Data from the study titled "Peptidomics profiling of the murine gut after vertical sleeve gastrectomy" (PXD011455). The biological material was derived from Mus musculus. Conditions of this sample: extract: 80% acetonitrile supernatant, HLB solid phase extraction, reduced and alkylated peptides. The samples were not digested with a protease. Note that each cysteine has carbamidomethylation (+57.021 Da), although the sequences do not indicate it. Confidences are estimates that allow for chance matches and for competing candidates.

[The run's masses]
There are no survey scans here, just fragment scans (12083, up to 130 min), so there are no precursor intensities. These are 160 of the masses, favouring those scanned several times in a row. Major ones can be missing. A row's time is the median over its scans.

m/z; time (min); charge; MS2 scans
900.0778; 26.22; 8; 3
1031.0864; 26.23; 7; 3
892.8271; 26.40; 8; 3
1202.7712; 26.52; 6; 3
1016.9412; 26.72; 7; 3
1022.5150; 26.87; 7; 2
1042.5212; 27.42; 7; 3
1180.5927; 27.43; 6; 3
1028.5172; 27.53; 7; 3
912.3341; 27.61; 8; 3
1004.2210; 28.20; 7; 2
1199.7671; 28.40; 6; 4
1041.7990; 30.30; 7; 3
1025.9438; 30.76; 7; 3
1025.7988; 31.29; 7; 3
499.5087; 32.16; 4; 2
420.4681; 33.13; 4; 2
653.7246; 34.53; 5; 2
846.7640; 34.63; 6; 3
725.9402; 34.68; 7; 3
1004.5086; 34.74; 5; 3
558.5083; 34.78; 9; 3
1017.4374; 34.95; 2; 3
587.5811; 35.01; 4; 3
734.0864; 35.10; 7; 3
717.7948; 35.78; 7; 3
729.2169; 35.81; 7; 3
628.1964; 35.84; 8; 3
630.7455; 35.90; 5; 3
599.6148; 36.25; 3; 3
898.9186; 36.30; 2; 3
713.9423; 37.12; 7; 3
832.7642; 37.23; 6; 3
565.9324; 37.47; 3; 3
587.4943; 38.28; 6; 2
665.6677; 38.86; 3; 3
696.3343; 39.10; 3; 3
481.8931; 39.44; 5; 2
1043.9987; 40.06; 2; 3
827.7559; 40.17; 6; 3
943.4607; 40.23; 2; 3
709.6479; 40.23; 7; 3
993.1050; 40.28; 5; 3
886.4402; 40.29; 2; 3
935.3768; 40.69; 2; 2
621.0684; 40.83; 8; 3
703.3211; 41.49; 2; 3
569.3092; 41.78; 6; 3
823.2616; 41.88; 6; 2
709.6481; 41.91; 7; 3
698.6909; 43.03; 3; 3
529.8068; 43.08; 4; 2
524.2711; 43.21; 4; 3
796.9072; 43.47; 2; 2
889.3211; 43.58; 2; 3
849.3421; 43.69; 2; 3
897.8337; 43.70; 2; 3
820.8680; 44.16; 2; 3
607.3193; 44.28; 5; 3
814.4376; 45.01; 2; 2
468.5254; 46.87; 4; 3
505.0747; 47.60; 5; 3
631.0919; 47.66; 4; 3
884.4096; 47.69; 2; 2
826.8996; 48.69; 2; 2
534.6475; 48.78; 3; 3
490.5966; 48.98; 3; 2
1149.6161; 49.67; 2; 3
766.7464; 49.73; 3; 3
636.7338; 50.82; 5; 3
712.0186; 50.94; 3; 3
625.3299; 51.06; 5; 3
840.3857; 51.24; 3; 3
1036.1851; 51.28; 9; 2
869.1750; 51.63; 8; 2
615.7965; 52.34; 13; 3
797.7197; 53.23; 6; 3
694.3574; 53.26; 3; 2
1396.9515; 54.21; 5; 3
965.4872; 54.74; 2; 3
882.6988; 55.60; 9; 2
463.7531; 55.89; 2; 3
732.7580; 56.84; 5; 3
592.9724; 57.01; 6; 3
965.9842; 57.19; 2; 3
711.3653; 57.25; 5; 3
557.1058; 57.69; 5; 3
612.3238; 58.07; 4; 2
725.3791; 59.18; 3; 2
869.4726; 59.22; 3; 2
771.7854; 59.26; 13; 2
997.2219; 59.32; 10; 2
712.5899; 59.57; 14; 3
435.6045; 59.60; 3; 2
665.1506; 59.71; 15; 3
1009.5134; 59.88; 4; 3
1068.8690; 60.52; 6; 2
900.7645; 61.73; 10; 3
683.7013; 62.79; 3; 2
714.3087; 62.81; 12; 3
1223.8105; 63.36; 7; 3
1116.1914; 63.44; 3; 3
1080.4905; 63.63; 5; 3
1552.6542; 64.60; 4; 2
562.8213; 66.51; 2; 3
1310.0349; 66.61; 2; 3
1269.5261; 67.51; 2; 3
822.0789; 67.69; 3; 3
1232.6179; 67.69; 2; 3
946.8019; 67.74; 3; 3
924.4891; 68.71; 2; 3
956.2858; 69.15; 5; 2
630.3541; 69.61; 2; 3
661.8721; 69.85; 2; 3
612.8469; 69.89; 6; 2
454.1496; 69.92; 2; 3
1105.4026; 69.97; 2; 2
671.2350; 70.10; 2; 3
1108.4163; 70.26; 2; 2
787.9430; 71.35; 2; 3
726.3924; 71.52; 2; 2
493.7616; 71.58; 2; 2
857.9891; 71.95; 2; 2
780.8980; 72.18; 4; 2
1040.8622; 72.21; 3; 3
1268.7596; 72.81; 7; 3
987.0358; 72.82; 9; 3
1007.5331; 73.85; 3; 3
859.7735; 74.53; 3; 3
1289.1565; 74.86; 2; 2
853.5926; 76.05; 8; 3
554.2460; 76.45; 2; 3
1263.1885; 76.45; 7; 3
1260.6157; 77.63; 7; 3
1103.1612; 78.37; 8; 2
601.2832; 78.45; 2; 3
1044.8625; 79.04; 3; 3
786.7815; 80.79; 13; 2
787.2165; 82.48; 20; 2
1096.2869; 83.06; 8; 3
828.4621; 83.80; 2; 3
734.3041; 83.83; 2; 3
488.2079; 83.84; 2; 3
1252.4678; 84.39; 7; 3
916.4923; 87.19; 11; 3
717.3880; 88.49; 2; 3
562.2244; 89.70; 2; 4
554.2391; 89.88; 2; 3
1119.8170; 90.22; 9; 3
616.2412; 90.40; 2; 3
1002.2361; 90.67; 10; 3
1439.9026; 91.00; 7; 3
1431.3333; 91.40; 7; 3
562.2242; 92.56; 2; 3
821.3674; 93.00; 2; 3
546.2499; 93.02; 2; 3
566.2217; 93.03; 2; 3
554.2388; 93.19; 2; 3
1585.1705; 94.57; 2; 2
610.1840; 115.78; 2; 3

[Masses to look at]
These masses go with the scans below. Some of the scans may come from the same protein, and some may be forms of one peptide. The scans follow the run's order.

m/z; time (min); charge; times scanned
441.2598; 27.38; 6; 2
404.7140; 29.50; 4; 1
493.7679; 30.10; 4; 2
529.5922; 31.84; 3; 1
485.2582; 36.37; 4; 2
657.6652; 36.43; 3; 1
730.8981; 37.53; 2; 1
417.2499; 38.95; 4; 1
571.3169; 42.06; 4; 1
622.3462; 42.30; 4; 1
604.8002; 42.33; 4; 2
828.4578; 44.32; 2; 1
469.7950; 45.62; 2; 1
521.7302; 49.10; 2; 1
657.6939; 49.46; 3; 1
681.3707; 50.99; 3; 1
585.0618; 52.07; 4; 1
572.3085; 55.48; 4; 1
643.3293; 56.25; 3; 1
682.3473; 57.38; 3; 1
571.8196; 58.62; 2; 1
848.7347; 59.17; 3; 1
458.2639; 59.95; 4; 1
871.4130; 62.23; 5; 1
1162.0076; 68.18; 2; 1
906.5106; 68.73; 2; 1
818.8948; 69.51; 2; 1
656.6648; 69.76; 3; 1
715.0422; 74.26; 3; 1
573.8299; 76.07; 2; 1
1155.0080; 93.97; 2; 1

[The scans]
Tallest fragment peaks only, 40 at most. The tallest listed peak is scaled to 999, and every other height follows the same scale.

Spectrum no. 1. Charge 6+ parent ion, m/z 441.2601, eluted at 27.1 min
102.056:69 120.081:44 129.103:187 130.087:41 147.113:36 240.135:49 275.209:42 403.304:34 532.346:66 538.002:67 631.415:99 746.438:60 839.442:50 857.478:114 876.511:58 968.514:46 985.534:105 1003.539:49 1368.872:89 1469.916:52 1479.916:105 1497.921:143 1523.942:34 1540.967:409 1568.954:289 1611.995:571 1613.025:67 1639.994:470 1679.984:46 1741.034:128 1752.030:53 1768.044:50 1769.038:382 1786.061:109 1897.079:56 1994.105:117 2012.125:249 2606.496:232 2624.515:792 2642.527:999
Suggested sequence: ARLFGIRAKRAKEAAEQDVEKKK
Match confidence: 0.99
Source protein: Large ribosomal subunit protein eL13 (Rpl13, P47963)
Fragment assignments:
mz,ion
147.113,y1 +K
275.209,y2 +K
403.304,y3 +K
532.346,y4 +E
631.415,y5 +V
746.438,y6 +D
1003.539,y8 +EQ
1368.872,b12
1497.921,b13 +E
1568.954,b14 +A
1639.994,b15 +A
1769.038,b16 +E
1897.079,b17 +Q
2012.125,b18 +D
129.103,y1-H2O
130.087,y1-NH3
857.478,y7-NH3
985.534,y8-H2O
1479.916,b13-H2O
876.511,b16-NH3²⁺
1994.105,b18-H2O
1469.916,a13
1540.967,a14
1611.995,a15
1741.034,a16
2642.527,precursor
102.056,imm(E)
120.081,imm(F)

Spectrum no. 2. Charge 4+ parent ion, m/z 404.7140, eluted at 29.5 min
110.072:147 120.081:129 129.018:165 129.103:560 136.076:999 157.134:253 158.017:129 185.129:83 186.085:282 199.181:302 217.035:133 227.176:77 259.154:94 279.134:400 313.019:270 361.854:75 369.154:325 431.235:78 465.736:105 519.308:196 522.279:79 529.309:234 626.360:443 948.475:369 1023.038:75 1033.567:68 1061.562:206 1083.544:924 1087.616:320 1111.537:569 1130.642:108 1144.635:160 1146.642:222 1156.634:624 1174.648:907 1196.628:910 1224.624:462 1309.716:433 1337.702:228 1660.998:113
Suggested sequence: IIGGREARPHSYPY
Match confidence: 0.90
Source protein: Cathepsin G (Ctsg, P28293)
Fragment assignments:
mz,ion
279.134,y2 +PY
227.176,b2 +II
626.360,b6
1087.616,b10
1174.648,b11 +S
1337.702,b12 +Y
1156.634,b11-H2O
199.181,a2
1309.716,a12
110.072,imm(H)
136.076,imm(Y)

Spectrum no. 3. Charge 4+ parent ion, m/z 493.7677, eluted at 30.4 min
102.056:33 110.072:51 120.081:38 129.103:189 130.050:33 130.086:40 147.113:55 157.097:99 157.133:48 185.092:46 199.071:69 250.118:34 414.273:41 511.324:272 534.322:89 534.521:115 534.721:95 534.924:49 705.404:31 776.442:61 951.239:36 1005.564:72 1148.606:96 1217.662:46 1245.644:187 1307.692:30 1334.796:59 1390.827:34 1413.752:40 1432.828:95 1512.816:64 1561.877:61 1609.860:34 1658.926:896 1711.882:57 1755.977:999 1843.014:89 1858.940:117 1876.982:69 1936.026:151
Suggested sequence: [Acetyl]-SSPPEGKLETKAGHPPAVK
Match confidence: 0.99
Source protein: Death-associated protein 1 (Dap, Q91XC8)
Fragment assignments:
mz,ion
147.113,y1 +K
414.273,y4 +PAV
511.324,y5 +P
705.404,y7 +GH
776.442,y8 +A
1432.828,y14
1561.877,y15 +E
1658.926,y16 +P
1755.977,y17 +P
1843.014,y18 +S
130.050,b1 +[Acetyl]-S
129.103,y1-H2O
130.086,y1-NH3
199.071,b2-H2O
102.056,a1
157.097,int. SP-CO
185.092,int. SP
110.072,imm(H)

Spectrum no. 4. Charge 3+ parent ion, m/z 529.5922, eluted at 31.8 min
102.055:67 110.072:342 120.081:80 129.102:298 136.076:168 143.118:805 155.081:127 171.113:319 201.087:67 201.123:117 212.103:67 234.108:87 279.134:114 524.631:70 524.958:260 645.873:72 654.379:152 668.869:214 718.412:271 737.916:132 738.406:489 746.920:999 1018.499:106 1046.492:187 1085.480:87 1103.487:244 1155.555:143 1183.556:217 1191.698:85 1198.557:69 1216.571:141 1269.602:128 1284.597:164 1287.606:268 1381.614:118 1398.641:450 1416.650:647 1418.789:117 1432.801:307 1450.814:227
Suggested sequence: AVEAISDRTCIHTN
Match confidence: 0.90
Source protein: Cathepsin B (Ctsb, P10605)
Fragment assignments:
mz,ion
234.108,y2 +TN
1103.487,y9
1216.571,y10 +I
1287.606,y11 +A
1416.650,y12 +E
171.113,b2 +AV
1085.480,y9-H2O
1198.557,y10-H2O
1269.602,y11-H2O
1398.641,y12-H2O
143.118,a2
102.055,imm(E)
110.072,imm(H)

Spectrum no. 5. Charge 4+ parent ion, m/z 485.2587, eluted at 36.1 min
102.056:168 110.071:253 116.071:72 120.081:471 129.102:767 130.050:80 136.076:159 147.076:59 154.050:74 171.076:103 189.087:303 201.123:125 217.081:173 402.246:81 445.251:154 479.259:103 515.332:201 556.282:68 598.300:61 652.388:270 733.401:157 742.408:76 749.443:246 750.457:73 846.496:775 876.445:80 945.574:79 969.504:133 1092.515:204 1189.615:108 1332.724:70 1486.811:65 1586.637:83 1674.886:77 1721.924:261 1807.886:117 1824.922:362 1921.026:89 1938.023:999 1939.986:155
Suggested sequence: SEKEKFEDVPPHIRNI
Match confidence: 0.99
Source protein: Neutrophilic granule protein (Ngp, O08692)
Fragment assignments:
mz,ion
402.246,y3 +RNI
515.332,y4 +I
652.388,y5 +H
749.443,y6 +P
846.496,y7 +P
945.574,y8 +V
1189.615,y10 +ED
1721.924,y14
217.081,b2 +SE
1092.515,b9
1674.886,b14-H2O
189.087,a2
969.504,precursor²⁺
102.056,imm(E)
110.071,imm(H)
120.081,imm(F)

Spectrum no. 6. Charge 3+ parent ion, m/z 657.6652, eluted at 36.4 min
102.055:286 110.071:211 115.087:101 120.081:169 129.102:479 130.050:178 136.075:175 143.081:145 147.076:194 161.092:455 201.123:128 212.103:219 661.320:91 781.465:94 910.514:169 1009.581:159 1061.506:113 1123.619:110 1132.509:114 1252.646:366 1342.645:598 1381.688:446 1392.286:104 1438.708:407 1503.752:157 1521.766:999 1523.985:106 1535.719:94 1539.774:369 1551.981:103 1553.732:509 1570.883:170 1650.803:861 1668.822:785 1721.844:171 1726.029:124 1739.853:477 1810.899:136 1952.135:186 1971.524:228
Suggested sequence: VVHKAFVEVNEEGTEAAAA
Match confidence: 0.99
Source protein: Serpin B6 (Serpinb6, Q60854)
Fragment assignments:
mz,ion
161.092,y2 +AA
781.465,b7
910.514,b8 +E
1009.581,b9 +V
1123.619,b10 +N
1252.646,b11 +E
1381.688,b12 +E
1438.708,b13 +G
1539.774,b14 +T
1668.822,b15 +E
1739.853,b16 +A
1810.899,b17 +A
143.081,y2-H2O
1521.766,b14-H2O
1650.803,b15-H2O
1721.844,b16-H2O
102.055,imm(E)
110.071,imm(H)
120.081,imm(F)

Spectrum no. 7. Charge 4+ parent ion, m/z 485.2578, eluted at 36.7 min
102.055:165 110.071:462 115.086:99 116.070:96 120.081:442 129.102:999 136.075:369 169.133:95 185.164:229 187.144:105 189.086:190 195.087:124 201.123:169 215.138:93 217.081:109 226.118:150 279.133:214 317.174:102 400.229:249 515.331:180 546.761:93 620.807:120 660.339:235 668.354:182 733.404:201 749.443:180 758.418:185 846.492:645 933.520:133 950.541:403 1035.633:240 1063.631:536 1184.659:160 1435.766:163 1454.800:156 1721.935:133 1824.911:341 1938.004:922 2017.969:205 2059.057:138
Same precursor as scan 5. Recurring here: scan 5's b2, y4, y6, y7 and y14.
Suggested sequence: SEKEKFEDVPPHIRNI
Match confidence: 0.90
Source protein: Neutrophilic granule protein (Ngp, O08692)
Fragment assignments:
mz,ion
515.331,y4
749.443,y6 +PH
846.492,y7 +P
1721.935,y14
217.081,b2 +SE
546.761,b9²⁺
660.339,y11-NH3²⁺
189.086,a2
1938.004,precursor
102.055,imm(E)
110.071,imm(H)
120.081,imm(F)

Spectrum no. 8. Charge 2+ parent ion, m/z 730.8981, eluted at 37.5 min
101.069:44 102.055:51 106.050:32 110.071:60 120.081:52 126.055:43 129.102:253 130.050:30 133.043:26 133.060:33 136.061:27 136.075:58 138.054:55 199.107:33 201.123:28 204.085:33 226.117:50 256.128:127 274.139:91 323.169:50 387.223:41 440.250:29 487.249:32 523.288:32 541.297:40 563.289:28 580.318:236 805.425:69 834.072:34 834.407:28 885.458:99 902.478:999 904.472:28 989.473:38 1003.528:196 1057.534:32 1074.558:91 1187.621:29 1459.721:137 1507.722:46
Suggested sequence: SSVLATPPQPPPRN
Match confidence: 0.99
Source protein: Disabled homolog 2 (Dab2, P98078)
Fragment assignments:
mz,ion
133.060,y1 +N
580.318,y5
805.425,y7 +PQ
902.478,y8 +P
1003.528,y9 +T
1074.558,y10 +A
274.139,b3 +SSV
387.223,b4 +L
563.289,y5-NH3
885.458,y8-NH3
1057.534,y10-NH3
256.128,b3-H2O
440.250,b5-H2O
541.297,b6-H2O
199.107,int. TP
226.117,int. PQ
323.169,int. PPQ
101.069,imm(Q)

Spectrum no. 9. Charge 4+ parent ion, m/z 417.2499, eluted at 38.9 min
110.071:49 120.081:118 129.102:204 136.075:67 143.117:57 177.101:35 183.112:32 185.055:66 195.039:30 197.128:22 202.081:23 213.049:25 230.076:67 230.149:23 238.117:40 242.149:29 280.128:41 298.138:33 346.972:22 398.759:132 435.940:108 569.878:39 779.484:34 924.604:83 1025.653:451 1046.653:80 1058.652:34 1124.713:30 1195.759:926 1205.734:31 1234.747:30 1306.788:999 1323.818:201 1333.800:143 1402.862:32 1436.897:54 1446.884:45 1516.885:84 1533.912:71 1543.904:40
Suggested sequence: DNIQGITKPAIRRLA
Match confidence: 0.99
Source protein: Histone H4 (H4c1, P62806)
Fragment assignments:
mz,ion
398.759,y7²⁺
924.604,y8 +K
1025.653,y9 +T
1195.759,y11 +GI
1323.818,y12 +Q
1436.897,y13 +I
230.076,b2 +DN
779.484,y7-NH3
1306.788,y12-NH3
1533.912,y14-NH3
213.049,b2-NH3
202.081,a2
230.149,int. TK
242.149,int. IQ

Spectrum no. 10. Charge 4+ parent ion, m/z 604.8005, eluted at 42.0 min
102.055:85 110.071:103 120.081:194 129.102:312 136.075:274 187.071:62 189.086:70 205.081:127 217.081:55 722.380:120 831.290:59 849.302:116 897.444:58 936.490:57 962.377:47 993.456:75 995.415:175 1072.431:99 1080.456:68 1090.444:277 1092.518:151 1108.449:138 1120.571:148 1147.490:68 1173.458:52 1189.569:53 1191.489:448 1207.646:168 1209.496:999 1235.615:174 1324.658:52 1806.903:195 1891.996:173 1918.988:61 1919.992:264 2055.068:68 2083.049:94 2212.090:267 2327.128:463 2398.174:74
Against scan 5, this peptide measures about 478.17 Da heavier. Recurring here: that scan's b2 and b9. Shifted by that mass: scan 5's y7 to 1324.658 (y11 here).
Suggested sequence: SEKEKFEDVPPHIRNIYEDA
Match confidence: 0.90
Source protein: Neutrophilic granule protein (Ngp, O08692)
Fragment assignments:
mz,ion
205.081,y2 +DA
1324.658,y11
217.081,b2 +SE
993.456,b8
1092.518,b9 +V
1189.569,b10 +P
1806.903,b15
1919.992,b16 +I
2083.049,b17 +Y
2212.090,b18 +E
2327.128,b19 +D
187.071,y2-H2O
189.086,a2
1891.996,a16
2055.068,a17
102.055,imm(E)
110.071,imm(H)
120.081,imm(F)
136.075,imm(Y)

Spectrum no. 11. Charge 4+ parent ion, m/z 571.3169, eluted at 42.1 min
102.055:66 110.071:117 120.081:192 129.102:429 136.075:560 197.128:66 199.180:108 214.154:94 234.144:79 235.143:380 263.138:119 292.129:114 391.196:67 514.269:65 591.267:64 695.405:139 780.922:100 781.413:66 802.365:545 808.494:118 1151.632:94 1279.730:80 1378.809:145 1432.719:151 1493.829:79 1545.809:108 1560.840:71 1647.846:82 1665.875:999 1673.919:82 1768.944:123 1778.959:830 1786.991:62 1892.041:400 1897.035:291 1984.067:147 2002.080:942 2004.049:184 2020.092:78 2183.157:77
Suggested sequence: VYQLIGDDVKVERIEYKKS
Match confidence: 0.99
Source protein: Vacuolar protein sorting-associated protein 29 (Vps29, Q9QZ88)
Fragment assignments:
mz,ion
234.144,y2 +KS
1151.632,y9
1279.730,y10 +K
1378.809,y11 +V
1493.829,y12 +D
1665.875,y14 +GD
1778.959,y15 +I
1892.041,y16 +L
2020.092,y17 +Q
2183.157,y18 +Y
263.138,b2 +VY
391.196,b3 +Q
2002.080,y17-H2O
235.143,a2
292.129,int. YQ
102.055,imm(E)
136.075,imm(Y)

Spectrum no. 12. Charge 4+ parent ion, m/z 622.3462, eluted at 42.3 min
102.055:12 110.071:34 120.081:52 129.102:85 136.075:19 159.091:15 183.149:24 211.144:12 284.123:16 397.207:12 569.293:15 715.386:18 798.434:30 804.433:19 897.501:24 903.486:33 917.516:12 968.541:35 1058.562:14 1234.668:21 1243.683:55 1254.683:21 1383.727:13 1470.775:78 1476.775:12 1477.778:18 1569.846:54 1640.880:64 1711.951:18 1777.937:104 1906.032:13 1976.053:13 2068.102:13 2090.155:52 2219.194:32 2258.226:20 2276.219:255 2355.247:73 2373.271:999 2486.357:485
Suggested sequence: LPGELAKHAVSEGTKAVTKYTSAK
Match confidence: 0.99
Source protein: Histone H2B type 1-K (H2bc12, Q8CGP1) (or a close relative)
Fragment assignments:
mz,ion
569.293,y5
798.434,y7 +TK
897.501,y8 +V
968.541,y9 +A
1470.775,y14
1569.846,y15 +V
1640.880,y16 +A
1777.937,y17 +H
1906.032,y18 +K
2090.155,y20 +LA
2219.194,y21 +E
2276.219,y22 +G
2373.271,y23 +P
211.144,b2 +LP
397.207,b4 +GE
917.516,b9
129.102,y1-H2O
2258.226,y22-H2O
2355.247,y23-H2O
183.149,a2
1243.683,precursor²⁺
2486.357,precursor
284.123,int. PGE
102.055,imm(E)
110.071,imm(H)
136.075,imm(Y)

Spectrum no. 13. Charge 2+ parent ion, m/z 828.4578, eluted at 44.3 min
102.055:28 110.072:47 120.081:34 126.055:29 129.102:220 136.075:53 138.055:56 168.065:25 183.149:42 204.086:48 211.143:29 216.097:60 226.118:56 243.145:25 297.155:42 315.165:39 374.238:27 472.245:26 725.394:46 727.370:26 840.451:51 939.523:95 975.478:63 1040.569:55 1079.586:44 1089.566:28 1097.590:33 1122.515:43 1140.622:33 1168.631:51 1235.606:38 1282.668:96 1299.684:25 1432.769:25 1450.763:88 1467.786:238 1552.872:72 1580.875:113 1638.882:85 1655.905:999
Suggested sequence: [Acetyl]-SSSRPVALVTGANKGIG
Match confidence: 0.99
Source protein: Carbonyl reductase [NADPH] 1 (Cbr1, P48758)
Fragment assignments:
mz,ion
374.238,y4
727.370,b7
840.451,b8 +L
939.523,b9 +V
1040.569,b10 +T
1097.590,b11 +G
1168.631,b12 +A
1282.668,b13 +N
1467.786,b15 +KG
1580.875,b16 +I
1079.586,b11-H2O
1450.763,b15-NH3
725.394,b15-H2O²⁺
102.055,a1
1552.872,a16
1655.905,precursor

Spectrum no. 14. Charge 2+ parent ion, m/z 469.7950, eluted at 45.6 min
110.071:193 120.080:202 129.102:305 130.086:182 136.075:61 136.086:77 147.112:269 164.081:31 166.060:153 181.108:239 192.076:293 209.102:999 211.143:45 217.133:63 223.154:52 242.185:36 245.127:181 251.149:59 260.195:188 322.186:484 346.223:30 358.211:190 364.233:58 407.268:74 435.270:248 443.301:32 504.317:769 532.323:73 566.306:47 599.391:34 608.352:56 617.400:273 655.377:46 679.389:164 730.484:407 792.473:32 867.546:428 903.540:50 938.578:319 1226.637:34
Suggested sequence: AHIIPFLK
Match confidence: 0.99
Source protein: Palmitoyl-protein thioesterase 1 (Ppt1, O88531)
Fragment assignments:
mz,ion
147.112,y1 +K
260.195,y2 +L
407.268,y3 +F
504.317,y4 +P
617.400,y5 +I
730.484,y6 +I
867.546,y7 +H
209.102,b2 +AH
322.186,b3 +I
435.270,b4 +I
532.323,b5 +P
679.389,b6 +F
792.473,b7 +L
129.102,y1-H2O
130.086,y1-NH3
242.185,y2-H2O
181.108,a2
938.578,precursor
211.143,int. IP
217.133,int. PF-CO
223.154,int. HI-CO
245.127,int. PF
251.149,int. HI
358.211,int. IPF
364.233,int. HII
110.071,imm(H)
120.080,imm(F)

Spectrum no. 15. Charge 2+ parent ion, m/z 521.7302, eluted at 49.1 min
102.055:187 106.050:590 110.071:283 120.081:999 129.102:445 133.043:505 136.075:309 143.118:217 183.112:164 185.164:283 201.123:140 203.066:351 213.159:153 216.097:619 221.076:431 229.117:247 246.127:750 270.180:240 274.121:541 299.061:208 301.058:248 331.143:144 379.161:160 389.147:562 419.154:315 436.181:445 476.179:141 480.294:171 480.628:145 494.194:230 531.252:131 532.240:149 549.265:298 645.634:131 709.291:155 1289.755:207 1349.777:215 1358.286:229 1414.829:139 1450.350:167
Suggested sequence: TNYGICLDS
Match confidence: 0.99
Source protein: Colipase (Clps, Q9CQC2)
Fragment assignments:
mz,ion
106.050,y1 +S
221.076,y2 +D
494.194,y4 +CL
216.097,b2 +TN
379.161,b3 +Y
436.181,b4 +G
549.265,b5 +I
709.291,b6 +C
203.066,y2-H2O
476.179,y4-H2O
419.154,b4-NH3
531.252,b5-H2O
532.240,b5-NH3
331.143,int. GIC
389.147,int. CLD
133.043,imm(C(cam))
136.075,imm(Y)

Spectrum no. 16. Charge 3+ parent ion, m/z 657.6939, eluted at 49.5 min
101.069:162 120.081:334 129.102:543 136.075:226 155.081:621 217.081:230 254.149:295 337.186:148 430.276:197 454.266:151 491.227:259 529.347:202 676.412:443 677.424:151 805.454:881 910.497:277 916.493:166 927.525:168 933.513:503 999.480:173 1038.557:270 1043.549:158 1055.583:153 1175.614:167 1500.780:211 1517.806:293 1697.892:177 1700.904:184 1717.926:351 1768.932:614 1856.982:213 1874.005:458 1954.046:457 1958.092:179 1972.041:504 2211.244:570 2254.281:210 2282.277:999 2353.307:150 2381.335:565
Suggested sequence: PGVTVKDVNQQEFVRALA
Match confidence: 0.99
Source protein: Small ribosomal subunit protein eS19 (Rps19, Q9CZX8)
Fragment assignments:
mz,ion
430.276,y4
529.347,y5 +V
676.412,y6 +F
805.454,y7 +E
933.513,y8 +Q
1175.614,y10 +NQ
1517.806,y13 +KDV
1717.926,y15 +TV
1874.005,y17 +GV
155.081,b2 +PG
254.149,b3 +V
454.266,b5 +TV
910.497,b9
1038.557,b10 +Q
1697.892,b15
1768.932,b16 +A
916.493,y8-NH3
1500.780,y13-NH3
1700.904,y15-NH3
1856.982,y17-NH3
337.186,b4-H2O
120.081,imm(F)

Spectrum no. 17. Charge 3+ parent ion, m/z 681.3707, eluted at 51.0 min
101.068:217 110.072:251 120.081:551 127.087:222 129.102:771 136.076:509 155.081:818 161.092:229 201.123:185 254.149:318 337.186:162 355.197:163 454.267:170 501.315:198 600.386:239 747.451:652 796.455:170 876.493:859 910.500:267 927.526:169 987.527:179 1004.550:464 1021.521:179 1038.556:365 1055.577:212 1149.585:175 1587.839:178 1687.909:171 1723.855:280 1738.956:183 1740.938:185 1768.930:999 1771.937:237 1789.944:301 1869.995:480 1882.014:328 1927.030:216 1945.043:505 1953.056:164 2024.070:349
Compared with scan 16, the neutral mass is about 71.03 Da heavier. Shared peaks include scan 16's b2, b3, b5, b9, b10 and b16. Moved by the same mass: scan 16's y4 to 501.315 (y5 here), y5 to 600.386 (y6 here), y6 to 747.451 (y7 here), y7 to 876.493 (y8 here), y8 to 1004.550 (y9 here).
Suggested sequence: PGVTVKDVNQQEFVRALAA
Match confidence: 0.99
Source protein: Small ribosomal subunit protein eS19 (Rps19, Q9CZX8)
Fragment assignments:
mz,ion
161.092,y2 +AA
501.315,y5 +RAL
600.386,y6 +V
747.451,y7 +F
876.493,y8 +E
1004.550,y9 +Q
1687.909,y15
1945.043,y18 +GVT
155.081,b2 +PG
254.149,b3 +V
355.197,b4 +T
454.267,b5 +V
796.455,b8 +KDV
910.500,b9 +N
1038.556,b10 +Q
1768.930,b16
1882.014,b17 +L
1953.056,b18 +A
987.527,y9-NH3
1771.937,y16-NH3
1927.030,y18-H2O
337.186,b4-H2O
1021.521,b10-NH3
1149.585,b11-NH3
127.087,a2
1740.938,a16
201.123,int. VT
120.081,imm(F)

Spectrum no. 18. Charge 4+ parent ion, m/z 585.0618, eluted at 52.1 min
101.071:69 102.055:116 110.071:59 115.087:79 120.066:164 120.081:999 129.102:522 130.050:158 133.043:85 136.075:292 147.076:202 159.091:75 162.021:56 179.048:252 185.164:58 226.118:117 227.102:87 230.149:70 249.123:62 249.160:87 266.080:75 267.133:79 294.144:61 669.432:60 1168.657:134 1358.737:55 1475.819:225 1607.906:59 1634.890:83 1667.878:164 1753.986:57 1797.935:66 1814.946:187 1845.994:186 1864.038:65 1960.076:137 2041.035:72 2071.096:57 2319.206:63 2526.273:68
Suggested sequence: TKGLVLGIYAKDKDDDLPQFT
Match confidence: 0.90
Source protein: Cytosol aminopeptidase (Lap3, Q9CPY7)
Fragment assignments:
mz,ion
120.066,y1 +T
267.133,y2 +F
230.149,b2 +TK
669.432,b7
1845.994,b17
2071.096,b19 +PQ
102.055,y1-H2O
249.123,y2-H2O
101.071,imm(Q)
120.081,imm(F)
136.075,imm(Y)

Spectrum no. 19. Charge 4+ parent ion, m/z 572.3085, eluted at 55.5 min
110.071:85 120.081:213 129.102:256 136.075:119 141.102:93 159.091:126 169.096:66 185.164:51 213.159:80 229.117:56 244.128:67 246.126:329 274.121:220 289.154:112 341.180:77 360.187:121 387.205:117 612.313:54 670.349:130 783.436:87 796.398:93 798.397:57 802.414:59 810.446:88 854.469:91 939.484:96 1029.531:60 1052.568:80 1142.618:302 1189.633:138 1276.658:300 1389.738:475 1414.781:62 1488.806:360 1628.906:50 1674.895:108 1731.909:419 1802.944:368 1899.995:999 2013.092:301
Suggested sequence: CLLPAGWVLSHLESYKKRE
Match confidence: 0.99
Source protein: Cytochrome c oxidase subunit 8A, mitochondrial (Cox8a, Q64445)
Fragment assignments:
mz,ion
810.446,y6
939.484,y7 +E
1052.568,y8 +L
1189.633,y9 +H
1276.658,y10 +S
1389.738,y11 +L
1488.806,y12 +V
1674.895,y13 +W
1731.909,y14 +G
1802.944,y15 +A
1899.995,y16 +P
2013.092,y17 +L
274.121,b2 +CL
387.205,b3 +L
612.313,b6 +PAG
798.397,b7 +W
246.126,a2
141.102,int. PA-CO
169.096,int. PA
185.164,int. VL-CO
213.159,int. VL
110.071,imm(H)
136.075,imm(Y)
159.091,imm(W)

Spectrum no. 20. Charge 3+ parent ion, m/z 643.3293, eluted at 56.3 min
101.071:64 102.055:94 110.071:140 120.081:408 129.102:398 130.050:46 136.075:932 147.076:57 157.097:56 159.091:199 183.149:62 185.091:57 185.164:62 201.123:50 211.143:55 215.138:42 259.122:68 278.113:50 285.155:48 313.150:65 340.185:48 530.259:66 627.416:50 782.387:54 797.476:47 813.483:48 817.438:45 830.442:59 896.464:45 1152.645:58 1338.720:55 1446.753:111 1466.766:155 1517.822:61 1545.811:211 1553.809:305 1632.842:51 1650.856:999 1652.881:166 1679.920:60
Suggested sequence: GGYPSGAWSFWTKKGLVS
Match confidence: 0.90
Source protein: Cathepsin B (Ctsb, P10605)
Fragment assignments:
mz,ion
1152.645,y10
1338.720,y11 +W
1466.766,y13 +GA
1553.809,y14 +S
1650.856,y15 +P
278.113,b3 +GGY
1632.842,y15-H2O
157.097,int. PS-CO
185.091,int. PS
313.150,int. PSGA
120.081,imm(F)
136.075,imm(Y)
159.091,imm(W)

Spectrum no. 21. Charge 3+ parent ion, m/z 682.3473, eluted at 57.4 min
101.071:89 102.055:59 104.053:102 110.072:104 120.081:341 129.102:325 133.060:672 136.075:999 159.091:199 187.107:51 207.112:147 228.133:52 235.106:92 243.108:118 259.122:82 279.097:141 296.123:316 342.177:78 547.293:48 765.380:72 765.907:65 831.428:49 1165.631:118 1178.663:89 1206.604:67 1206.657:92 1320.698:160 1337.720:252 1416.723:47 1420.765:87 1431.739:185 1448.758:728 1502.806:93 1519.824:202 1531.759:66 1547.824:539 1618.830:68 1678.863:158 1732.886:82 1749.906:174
Suggested sequence: TRVSKFSTWINQVMAYN
Match confidence: 0.99
Source protein: Chymopasin (Ctrl, Q9ER05)
Fragment assignments:
mz,ion
133.060,y1 +N
296.123,y2 +Y
547.293,b9²⁺
1206.657,b10 +I
1320.698,b11 +N
1448.758,b12 +Q
1547.824,b13 +V
1678.863,b14 +M
1749.906,b15 +A
279.097,y2-NH3
1431.739,b12-NH3
765.907,b13-NH3²⁺
831.428,b14-NH3²⁺
1732.886,b15-NH3
1178.663,a10
1420.765,a12
1519.824,a13
187.107,int. VS
207.112,int. FS-CO
228.133,int. IN
235.106,int. FS
243.108,int. NQ
342.177,int. NQV
101.071,imm(Q)
104.053,imm(M)
120.081,imm(F)
136.075,imm(Y)
159.091,imm(W)

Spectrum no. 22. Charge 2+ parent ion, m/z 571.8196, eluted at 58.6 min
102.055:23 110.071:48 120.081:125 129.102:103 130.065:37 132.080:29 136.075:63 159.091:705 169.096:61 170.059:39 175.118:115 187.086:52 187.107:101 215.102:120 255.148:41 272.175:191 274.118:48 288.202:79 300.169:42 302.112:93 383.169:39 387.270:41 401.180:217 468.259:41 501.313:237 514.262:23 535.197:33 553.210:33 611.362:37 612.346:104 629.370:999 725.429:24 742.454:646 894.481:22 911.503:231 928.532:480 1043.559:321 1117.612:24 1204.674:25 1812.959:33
Suggested sequence: VDWIQNVLR
Match confidence: 0.99
Source protein: Myeloblastin (Prtn3, Q61096)
Fragment assignments:
mz,ion
175.118,y1 +R
288.202,y2 +L
387.270,y3 +V
501.313,y4 +N
629.370,y5 +Q
742.454,y6 +I
928.532,y7 +W
1043.559,y8 +D
215.102,b2 +VD
401.180,b3 +W
514.262,b4 +I
612.346,y5-NH3
725.429,y6-NH3
911.503,y7-NH3
383.169,b3-H2O
187.107,a2
272.175,int. WI-CO
274.118,int. DW-CO
300.169,int. WI
302.112,int. DW
159.091,imm(W)

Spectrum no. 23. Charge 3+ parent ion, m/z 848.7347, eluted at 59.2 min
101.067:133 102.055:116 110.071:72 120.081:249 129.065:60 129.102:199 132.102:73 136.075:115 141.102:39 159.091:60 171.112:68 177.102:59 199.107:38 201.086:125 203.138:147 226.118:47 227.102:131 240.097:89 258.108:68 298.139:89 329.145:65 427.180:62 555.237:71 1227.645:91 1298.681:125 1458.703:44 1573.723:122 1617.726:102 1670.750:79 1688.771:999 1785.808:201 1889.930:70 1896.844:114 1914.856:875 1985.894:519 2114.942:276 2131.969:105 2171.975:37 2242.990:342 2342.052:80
Suggested sequence: APQGTGLGFRELACDDPEAEQVAL
Match confidence: 0.90
Source protein: Alpha-2-HS-glycoprotein (Ahsg, P29699)
Fragment assignments:
mz,ion
132.102,y1 +L
203.138,y2 +A
1227.645,b12
1298.681,b13 +A
1458.703,b14 +C
1573.723,b15 +D
1688.771,b16 +D
1785.808,b17 +P
1914.856,b18 +E
1985.894,b19 +A
2114.942,b20 +E
2242.990,b21 +Q
2342.052,b22 +V
1670.750,b16-H2O
1896.844,b18-H2O
141.102,a2
171.112,int. GL
199.107,int. PE-CO
201.086,int. EA
226.118,int. PQ
227.102,int. PE
240.097,int. EQ-H2O
258.108,int. EQ
298.139,int. PEA
329.145,int. AEQ
427.180,int. PEAE
555.237,int. PEAEQ
102.055,imm(E)
120.081,imm(F)

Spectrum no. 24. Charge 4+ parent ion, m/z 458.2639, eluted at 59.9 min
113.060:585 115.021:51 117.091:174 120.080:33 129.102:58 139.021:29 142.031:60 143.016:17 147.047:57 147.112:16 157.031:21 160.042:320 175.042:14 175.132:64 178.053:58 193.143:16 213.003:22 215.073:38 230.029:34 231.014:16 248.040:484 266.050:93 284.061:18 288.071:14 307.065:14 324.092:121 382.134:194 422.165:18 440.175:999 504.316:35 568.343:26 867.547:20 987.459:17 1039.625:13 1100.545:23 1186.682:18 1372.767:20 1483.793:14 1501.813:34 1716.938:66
Compared with scan 14, this peptide measures about 891.45 Da heavier. The peaks in common include scan 14's y1, y4 and y7. Shifted by that mass: that scan's b2 to 1100.545 (b9 here).
Suggested sequence: ISKEWFTAHIIPFLK
Match confidence: 0.90
Source protein: Palmitoyl-protein thioesterase 1 (Ppt1, O88531)
Fragment assignments:
mz,ion
147.112,y1 +K
504.316,y4 +PFL
867.547,y7 +HII
1039.625,y9 +TA
1186.682,y10 +F
1372.767,y11 +W
1501.813,y12 +E
1716.938,y14 +SK
1100.545,b9
129.102,y1-H2O
1483.793,y12-H2O
120.080,imm(F)

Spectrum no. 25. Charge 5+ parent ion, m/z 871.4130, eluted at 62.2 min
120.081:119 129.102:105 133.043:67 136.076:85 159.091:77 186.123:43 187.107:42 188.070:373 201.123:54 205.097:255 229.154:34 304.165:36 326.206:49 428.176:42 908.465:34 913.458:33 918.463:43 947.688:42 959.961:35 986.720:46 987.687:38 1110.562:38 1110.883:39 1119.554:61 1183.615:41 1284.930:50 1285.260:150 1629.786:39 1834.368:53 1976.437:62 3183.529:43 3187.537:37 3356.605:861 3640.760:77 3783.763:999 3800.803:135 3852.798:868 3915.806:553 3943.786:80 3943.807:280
Suggested sequence: no reliable match

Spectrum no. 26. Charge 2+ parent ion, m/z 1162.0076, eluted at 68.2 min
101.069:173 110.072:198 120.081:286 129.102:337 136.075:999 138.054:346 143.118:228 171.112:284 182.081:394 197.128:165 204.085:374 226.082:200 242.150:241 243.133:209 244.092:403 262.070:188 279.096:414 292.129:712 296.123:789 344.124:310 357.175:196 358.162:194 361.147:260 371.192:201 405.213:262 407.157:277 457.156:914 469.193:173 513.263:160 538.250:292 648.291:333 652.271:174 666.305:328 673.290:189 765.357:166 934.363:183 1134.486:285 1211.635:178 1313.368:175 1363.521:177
Suggested sequence: GIVDQCCTSICSLYQLENY
Match confidence: 0.99
Source protein: Insulin-2 (Ins2, P01326) (or a close relative)
Fragment assignments:
mz,ion
182.081,y1 +Y
296.123,y2 +N
538.250,y4 +LE
666.305,y5 +Q
171.112,b2 +GI
513.263,b5 +VDQ
673.290,b6 +C
934.363,b8 +CT
1134.486,b10 +SI
279.096,y2-NH3
407.157,y3-H2O
648.291,y5-H2O
1363.521,b12-H2O
143.118,a2
242.150,int. QL
243.133,int. LE
244.092,int. DQ
292.129,int. YQ
357.175,int. LEN
371.192,int. QLE
405.213,int. LYQ
101.069,imm(Q)
136.075,imm(Y)

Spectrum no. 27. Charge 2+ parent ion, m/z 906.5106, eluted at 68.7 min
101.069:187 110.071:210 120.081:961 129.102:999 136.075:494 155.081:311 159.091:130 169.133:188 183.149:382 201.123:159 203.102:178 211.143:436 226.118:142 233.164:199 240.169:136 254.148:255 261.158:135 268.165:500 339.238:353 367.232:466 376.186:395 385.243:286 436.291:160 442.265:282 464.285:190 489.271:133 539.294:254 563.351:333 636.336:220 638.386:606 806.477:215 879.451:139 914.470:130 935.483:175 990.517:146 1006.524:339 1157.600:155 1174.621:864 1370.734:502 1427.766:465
Suggested sequence: FLDLFKGNAPAPVGPLVG
Match confidence: 0.99
Source protein: Disabled homolog 2 (Dab2, P98078)
Fragment assignments:
mz,ion
385.243,y4
442.265,y5 +G
638.386,y7 +PV
806.477,y9 +PA
261.158,b2 +FL
376.186,b3 +D
489.271,b4 +L
636.336,b5 +F
935.483,b8 +KGN
1006.524,b9 +A
1174.621,b11 +PA
1370.734,b13 +PV
1427.766,b14 +G
367.232,y4-H2O
1157.600,b11-NH3
233.164,a2
155.081,int. GP
183.149,int. PL-CO
211.143,int. PL
254.148,int. PVG
268.165,int. APV
464.285,int. PVGPL
563.351,int. PVGPLV
120.081,imm(F)

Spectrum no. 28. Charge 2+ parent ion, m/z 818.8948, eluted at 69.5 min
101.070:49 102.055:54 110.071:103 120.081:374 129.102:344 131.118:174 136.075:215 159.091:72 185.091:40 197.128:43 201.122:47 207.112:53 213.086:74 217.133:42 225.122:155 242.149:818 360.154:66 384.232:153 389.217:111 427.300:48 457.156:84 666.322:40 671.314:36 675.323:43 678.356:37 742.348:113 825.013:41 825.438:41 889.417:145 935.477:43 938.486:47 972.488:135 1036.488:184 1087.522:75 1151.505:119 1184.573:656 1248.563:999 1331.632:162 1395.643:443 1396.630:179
Suggested sequence: LQFPDFFARVSM[Oxidation]Y
Match confidence: 0.99
Source protein: Myeloblastin (Prtn3, Q61096)
Fragment assignments:
mz,ion
671.314,y5
742.348,y6 +A
889.417,y7 +F
1036.488,y8 +F
1151.505,y9 +D
1248.563,y10 +P
1395.643,y11 +F
242.149,b2 +LQ
389.217,b3 +F
678.356,y6-CH4SO
972.488,y8-CH4SO
1184.573,y10-CH4SO
1331.632,y11-CH4SO
225.122,b2-NH3
185.091,int. PD-CO
213.086,int. PD
360.154,int. FPD
101.070,imm(Q)
120.081,imm(F)
136.075,imm(Y)

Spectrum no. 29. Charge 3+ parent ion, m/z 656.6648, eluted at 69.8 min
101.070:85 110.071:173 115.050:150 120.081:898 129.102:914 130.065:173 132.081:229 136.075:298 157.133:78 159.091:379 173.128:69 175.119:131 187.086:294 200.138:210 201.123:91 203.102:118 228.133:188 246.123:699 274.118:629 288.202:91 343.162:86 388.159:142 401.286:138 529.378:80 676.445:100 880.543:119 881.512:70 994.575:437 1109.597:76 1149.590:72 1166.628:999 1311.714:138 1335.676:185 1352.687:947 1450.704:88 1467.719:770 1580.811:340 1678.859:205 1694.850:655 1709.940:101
Suggested sequence: SWNLDWGDNGFFKILR
Match confidence: 0.99
Source protein: Cathepsin B (Ctsb, P10605)
Fragment assignments:
mz,ion
175.119,y1 +R
288.202,y2 +L
401.286,y3 +I
529.378,y4 +K
676.445,y5 +F
880.543,y7 +GF
994.575,y8 +N
1109.597,y9 +D
1166.628,y10 +G
1352.687,y11 +W
1467.719,y12 +D
1580.811,y13 +L
1694.850,y14 +N
274.118,b2 +SW
388.159,b3 +N
1149.590,y10-NH3
1335.676,y11-NH3
1450.704,y12-NH3
246.123,a2
200.138,int. NL-CO
228.133,int. NL
120.081,imm(F)
159.091,imm(W)

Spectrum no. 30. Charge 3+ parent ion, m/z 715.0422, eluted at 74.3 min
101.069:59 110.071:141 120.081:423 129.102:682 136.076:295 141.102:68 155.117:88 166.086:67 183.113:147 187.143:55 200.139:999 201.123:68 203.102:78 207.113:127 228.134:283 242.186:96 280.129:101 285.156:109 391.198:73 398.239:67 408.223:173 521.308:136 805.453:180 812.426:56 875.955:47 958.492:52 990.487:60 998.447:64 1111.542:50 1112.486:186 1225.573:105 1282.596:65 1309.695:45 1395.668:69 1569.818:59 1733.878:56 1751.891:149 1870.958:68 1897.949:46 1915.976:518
Suggested sequence: NIYEDAKYDIIGNILKNF
Match confidence: 0.99
Source protein: Neutrophilic granule protein (Ngp, O08692)
Fragment assignments:
mz,ion
166.086,y1 +F
280.129,y2 +N
408.223,y3 +K
521.308,y4 +L
805.453,y7 +GNI
1915.976,y16
958.492,y16²⁺
228.134,b2 +NI
391.198,b3 +Y
1112.486,b9
1225.573,b10 +I
1395.668,b12 +IG
1897.949,y16-H2O
200.139,a2
242.186,int. LK
285.156,int. IGN
398.239,int. IIGN
120.081,imm(F)
136.076,imm(Y)

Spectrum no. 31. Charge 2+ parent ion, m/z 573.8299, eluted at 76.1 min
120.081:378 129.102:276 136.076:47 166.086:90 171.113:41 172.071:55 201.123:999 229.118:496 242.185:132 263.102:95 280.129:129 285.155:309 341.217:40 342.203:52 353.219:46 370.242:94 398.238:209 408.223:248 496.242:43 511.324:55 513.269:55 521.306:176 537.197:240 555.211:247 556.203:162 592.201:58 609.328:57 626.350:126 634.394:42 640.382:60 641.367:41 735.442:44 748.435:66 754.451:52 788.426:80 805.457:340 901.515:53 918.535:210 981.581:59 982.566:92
Relative to scan 30, this peptide measures about 996.46 Da lighter. Shared peaks include scan 30's y1, y2, y3, y4 and y7. Moved by the same mass: that scan's b10 to 229.118 (b2 here).
Suggested sequence: DIIGNILKNF
Match confidence: 0.99
Source protein: Neutrophilic granule protein (Ngp, O08692)
Fragment assignments:
mz,ion
166.086,y1 +F
280.129,y2 +N
408.223,y3 +K
521.306,y4 +L
634.394,y5 +I
748.435,y6 +N
805.457,y7 +G
918.535,y8 +I
229.118,b2 +DI
342.203,b3 +I
513.269,b5 +GN
626.350,b6 +I
981.581,b9 +LKN
263.102,y2-NH3
788.426,y7-NH3
901.515,y8-NH3
496.242,b5-NH3
609.328,b6-NH3
201.123,a2
171.113,int. IG
172.071,int. GN
242.185,int. LK
285.155,int. IGN
341.217,int. NIL
398.238,int. IIGN
120.081,imm(F)

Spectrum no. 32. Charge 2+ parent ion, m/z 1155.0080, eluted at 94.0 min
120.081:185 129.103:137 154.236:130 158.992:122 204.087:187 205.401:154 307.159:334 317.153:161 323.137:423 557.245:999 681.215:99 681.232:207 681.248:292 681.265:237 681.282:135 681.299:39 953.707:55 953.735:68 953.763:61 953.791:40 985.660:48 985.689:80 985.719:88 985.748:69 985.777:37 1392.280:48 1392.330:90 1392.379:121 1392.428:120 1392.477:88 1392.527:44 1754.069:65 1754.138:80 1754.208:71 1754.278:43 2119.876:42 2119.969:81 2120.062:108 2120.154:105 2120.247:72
Suggested sequence: no reliable match

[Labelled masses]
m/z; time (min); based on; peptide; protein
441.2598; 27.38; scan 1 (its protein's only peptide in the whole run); ARLFGIRAKRAKEAAEQDVEKKK; Rpl13 (rests on one peptide)
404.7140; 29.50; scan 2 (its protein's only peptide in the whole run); IIGGREARPHSYPY; Ctsg (rests on one peptide)
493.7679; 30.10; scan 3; [Acetyl]-SSPPEGKLETKAGHPPAVK; Dap
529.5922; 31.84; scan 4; AVEAISDRTCIHTN; Ctsb
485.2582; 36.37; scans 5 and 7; SEKEKFEDVPPHIRNI; Ngp
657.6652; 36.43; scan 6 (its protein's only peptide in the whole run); VVHKAFVEVNEEGTEAAAA; Serpinb6 (rests on one peptide)
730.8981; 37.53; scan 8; SSVLATPPQPPPRN; Dab2
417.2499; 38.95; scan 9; DNIQGITKPAIRRLA; H4c1
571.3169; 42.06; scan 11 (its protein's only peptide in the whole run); VYQLIGDDVKVERIEYKKS; Vps29 (rests on one peptide)
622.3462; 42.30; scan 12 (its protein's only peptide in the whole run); LPGELAKHAVSEGTKAVTKYTSAK; H2bc12 (or a close relative) (rests on one peptide)
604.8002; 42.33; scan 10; SEKEKFEDVPPHIRNIYEDA; Ngp
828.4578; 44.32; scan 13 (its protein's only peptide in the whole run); [Acetyl]-SSSRPVALVTGANKGIG; Cbr1 (rests on one peptide)
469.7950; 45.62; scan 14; AHIIPFLK; Ppt1
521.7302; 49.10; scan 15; TNYGICLDS; Clps
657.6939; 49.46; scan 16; PGVTVKDVNQQEFVRALA; Rps19
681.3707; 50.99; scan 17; PGVTVKDVNQQEFVRALAA; Rps19
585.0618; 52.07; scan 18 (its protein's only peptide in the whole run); TKGLVLGIYAKDKDDDLPQFT; Lap3 (rests on one peptide)
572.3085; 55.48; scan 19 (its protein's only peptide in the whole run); CLLPAGWVLSHLESYKKRE; Cox8a (rests on one peptide)
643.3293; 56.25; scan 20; GGYPSGAWSFWTKKGLVS; Ctsb
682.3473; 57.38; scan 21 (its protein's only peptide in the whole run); TRVSKFSTWINQVMAYN; Ctrl (rests on one peptide)
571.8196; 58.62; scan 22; VDWIQNVLR; Prtn3
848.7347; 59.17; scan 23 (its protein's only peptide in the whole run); APQGTGLGFRELACDDPEAEQVAL; Ahsg (rests on one peptide)
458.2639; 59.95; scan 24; ISKEWFTAHIIPFLK; Ppt1
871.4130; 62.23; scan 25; unlabelled; -
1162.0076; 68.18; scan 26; GIVDQCCTSICSLYQLENY; Ins2 (or a close relative)
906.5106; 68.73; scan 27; FLDLFKGNAPAPVGPLVG; Dab2
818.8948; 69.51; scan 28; LQFPDFFARVSM[Oxidation]Y; Prtn3
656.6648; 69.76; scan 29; SWNLDWGDNGFFKILR; Ctsb
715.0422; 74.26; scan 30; NIYEDAKYDIIGNILKNF; Ngp
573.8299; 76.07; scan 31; DIIGNILKNF; Ngp
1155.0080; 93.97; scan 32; unlabelled; -

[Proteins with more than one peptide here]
- Scans 4, 20 and 29: 3 peptides of Cathepsin B (Ctsb, P10605). These scans cover residues 113-126, 152-169 and 299-314 of its 339 residues.
- Scans 5, 7, 10, 30 and 31: 4 peptides of Neutrophilic granule protein (Ngp, O08692). These scans cover residues 136-167 of its 167 residues.
- Scans 8 and 27: 2 peptides of Disabled homolog 2 (Dab2, P98078). These scans cover residues 480-497 and 611-624 of its 766 residues.
- Scans 14 and 24: 2 peptides of Palmitoyl-protein thioesterase 1 (Ppt1, O88531). These scans cover residues 292-306 of its 306 residues.
- Scans 16 and 17: 2 peptides of Small ribosomal subunit protein eS19 (Rps19, Q9CZX8). These scans cover residues 2-20 of its 145 residues.
- Scans 22 and 28: 2 peptides of Myeloblastin (Prtn3, Q61096). These scans cover residues 229-250 of its 254 residues.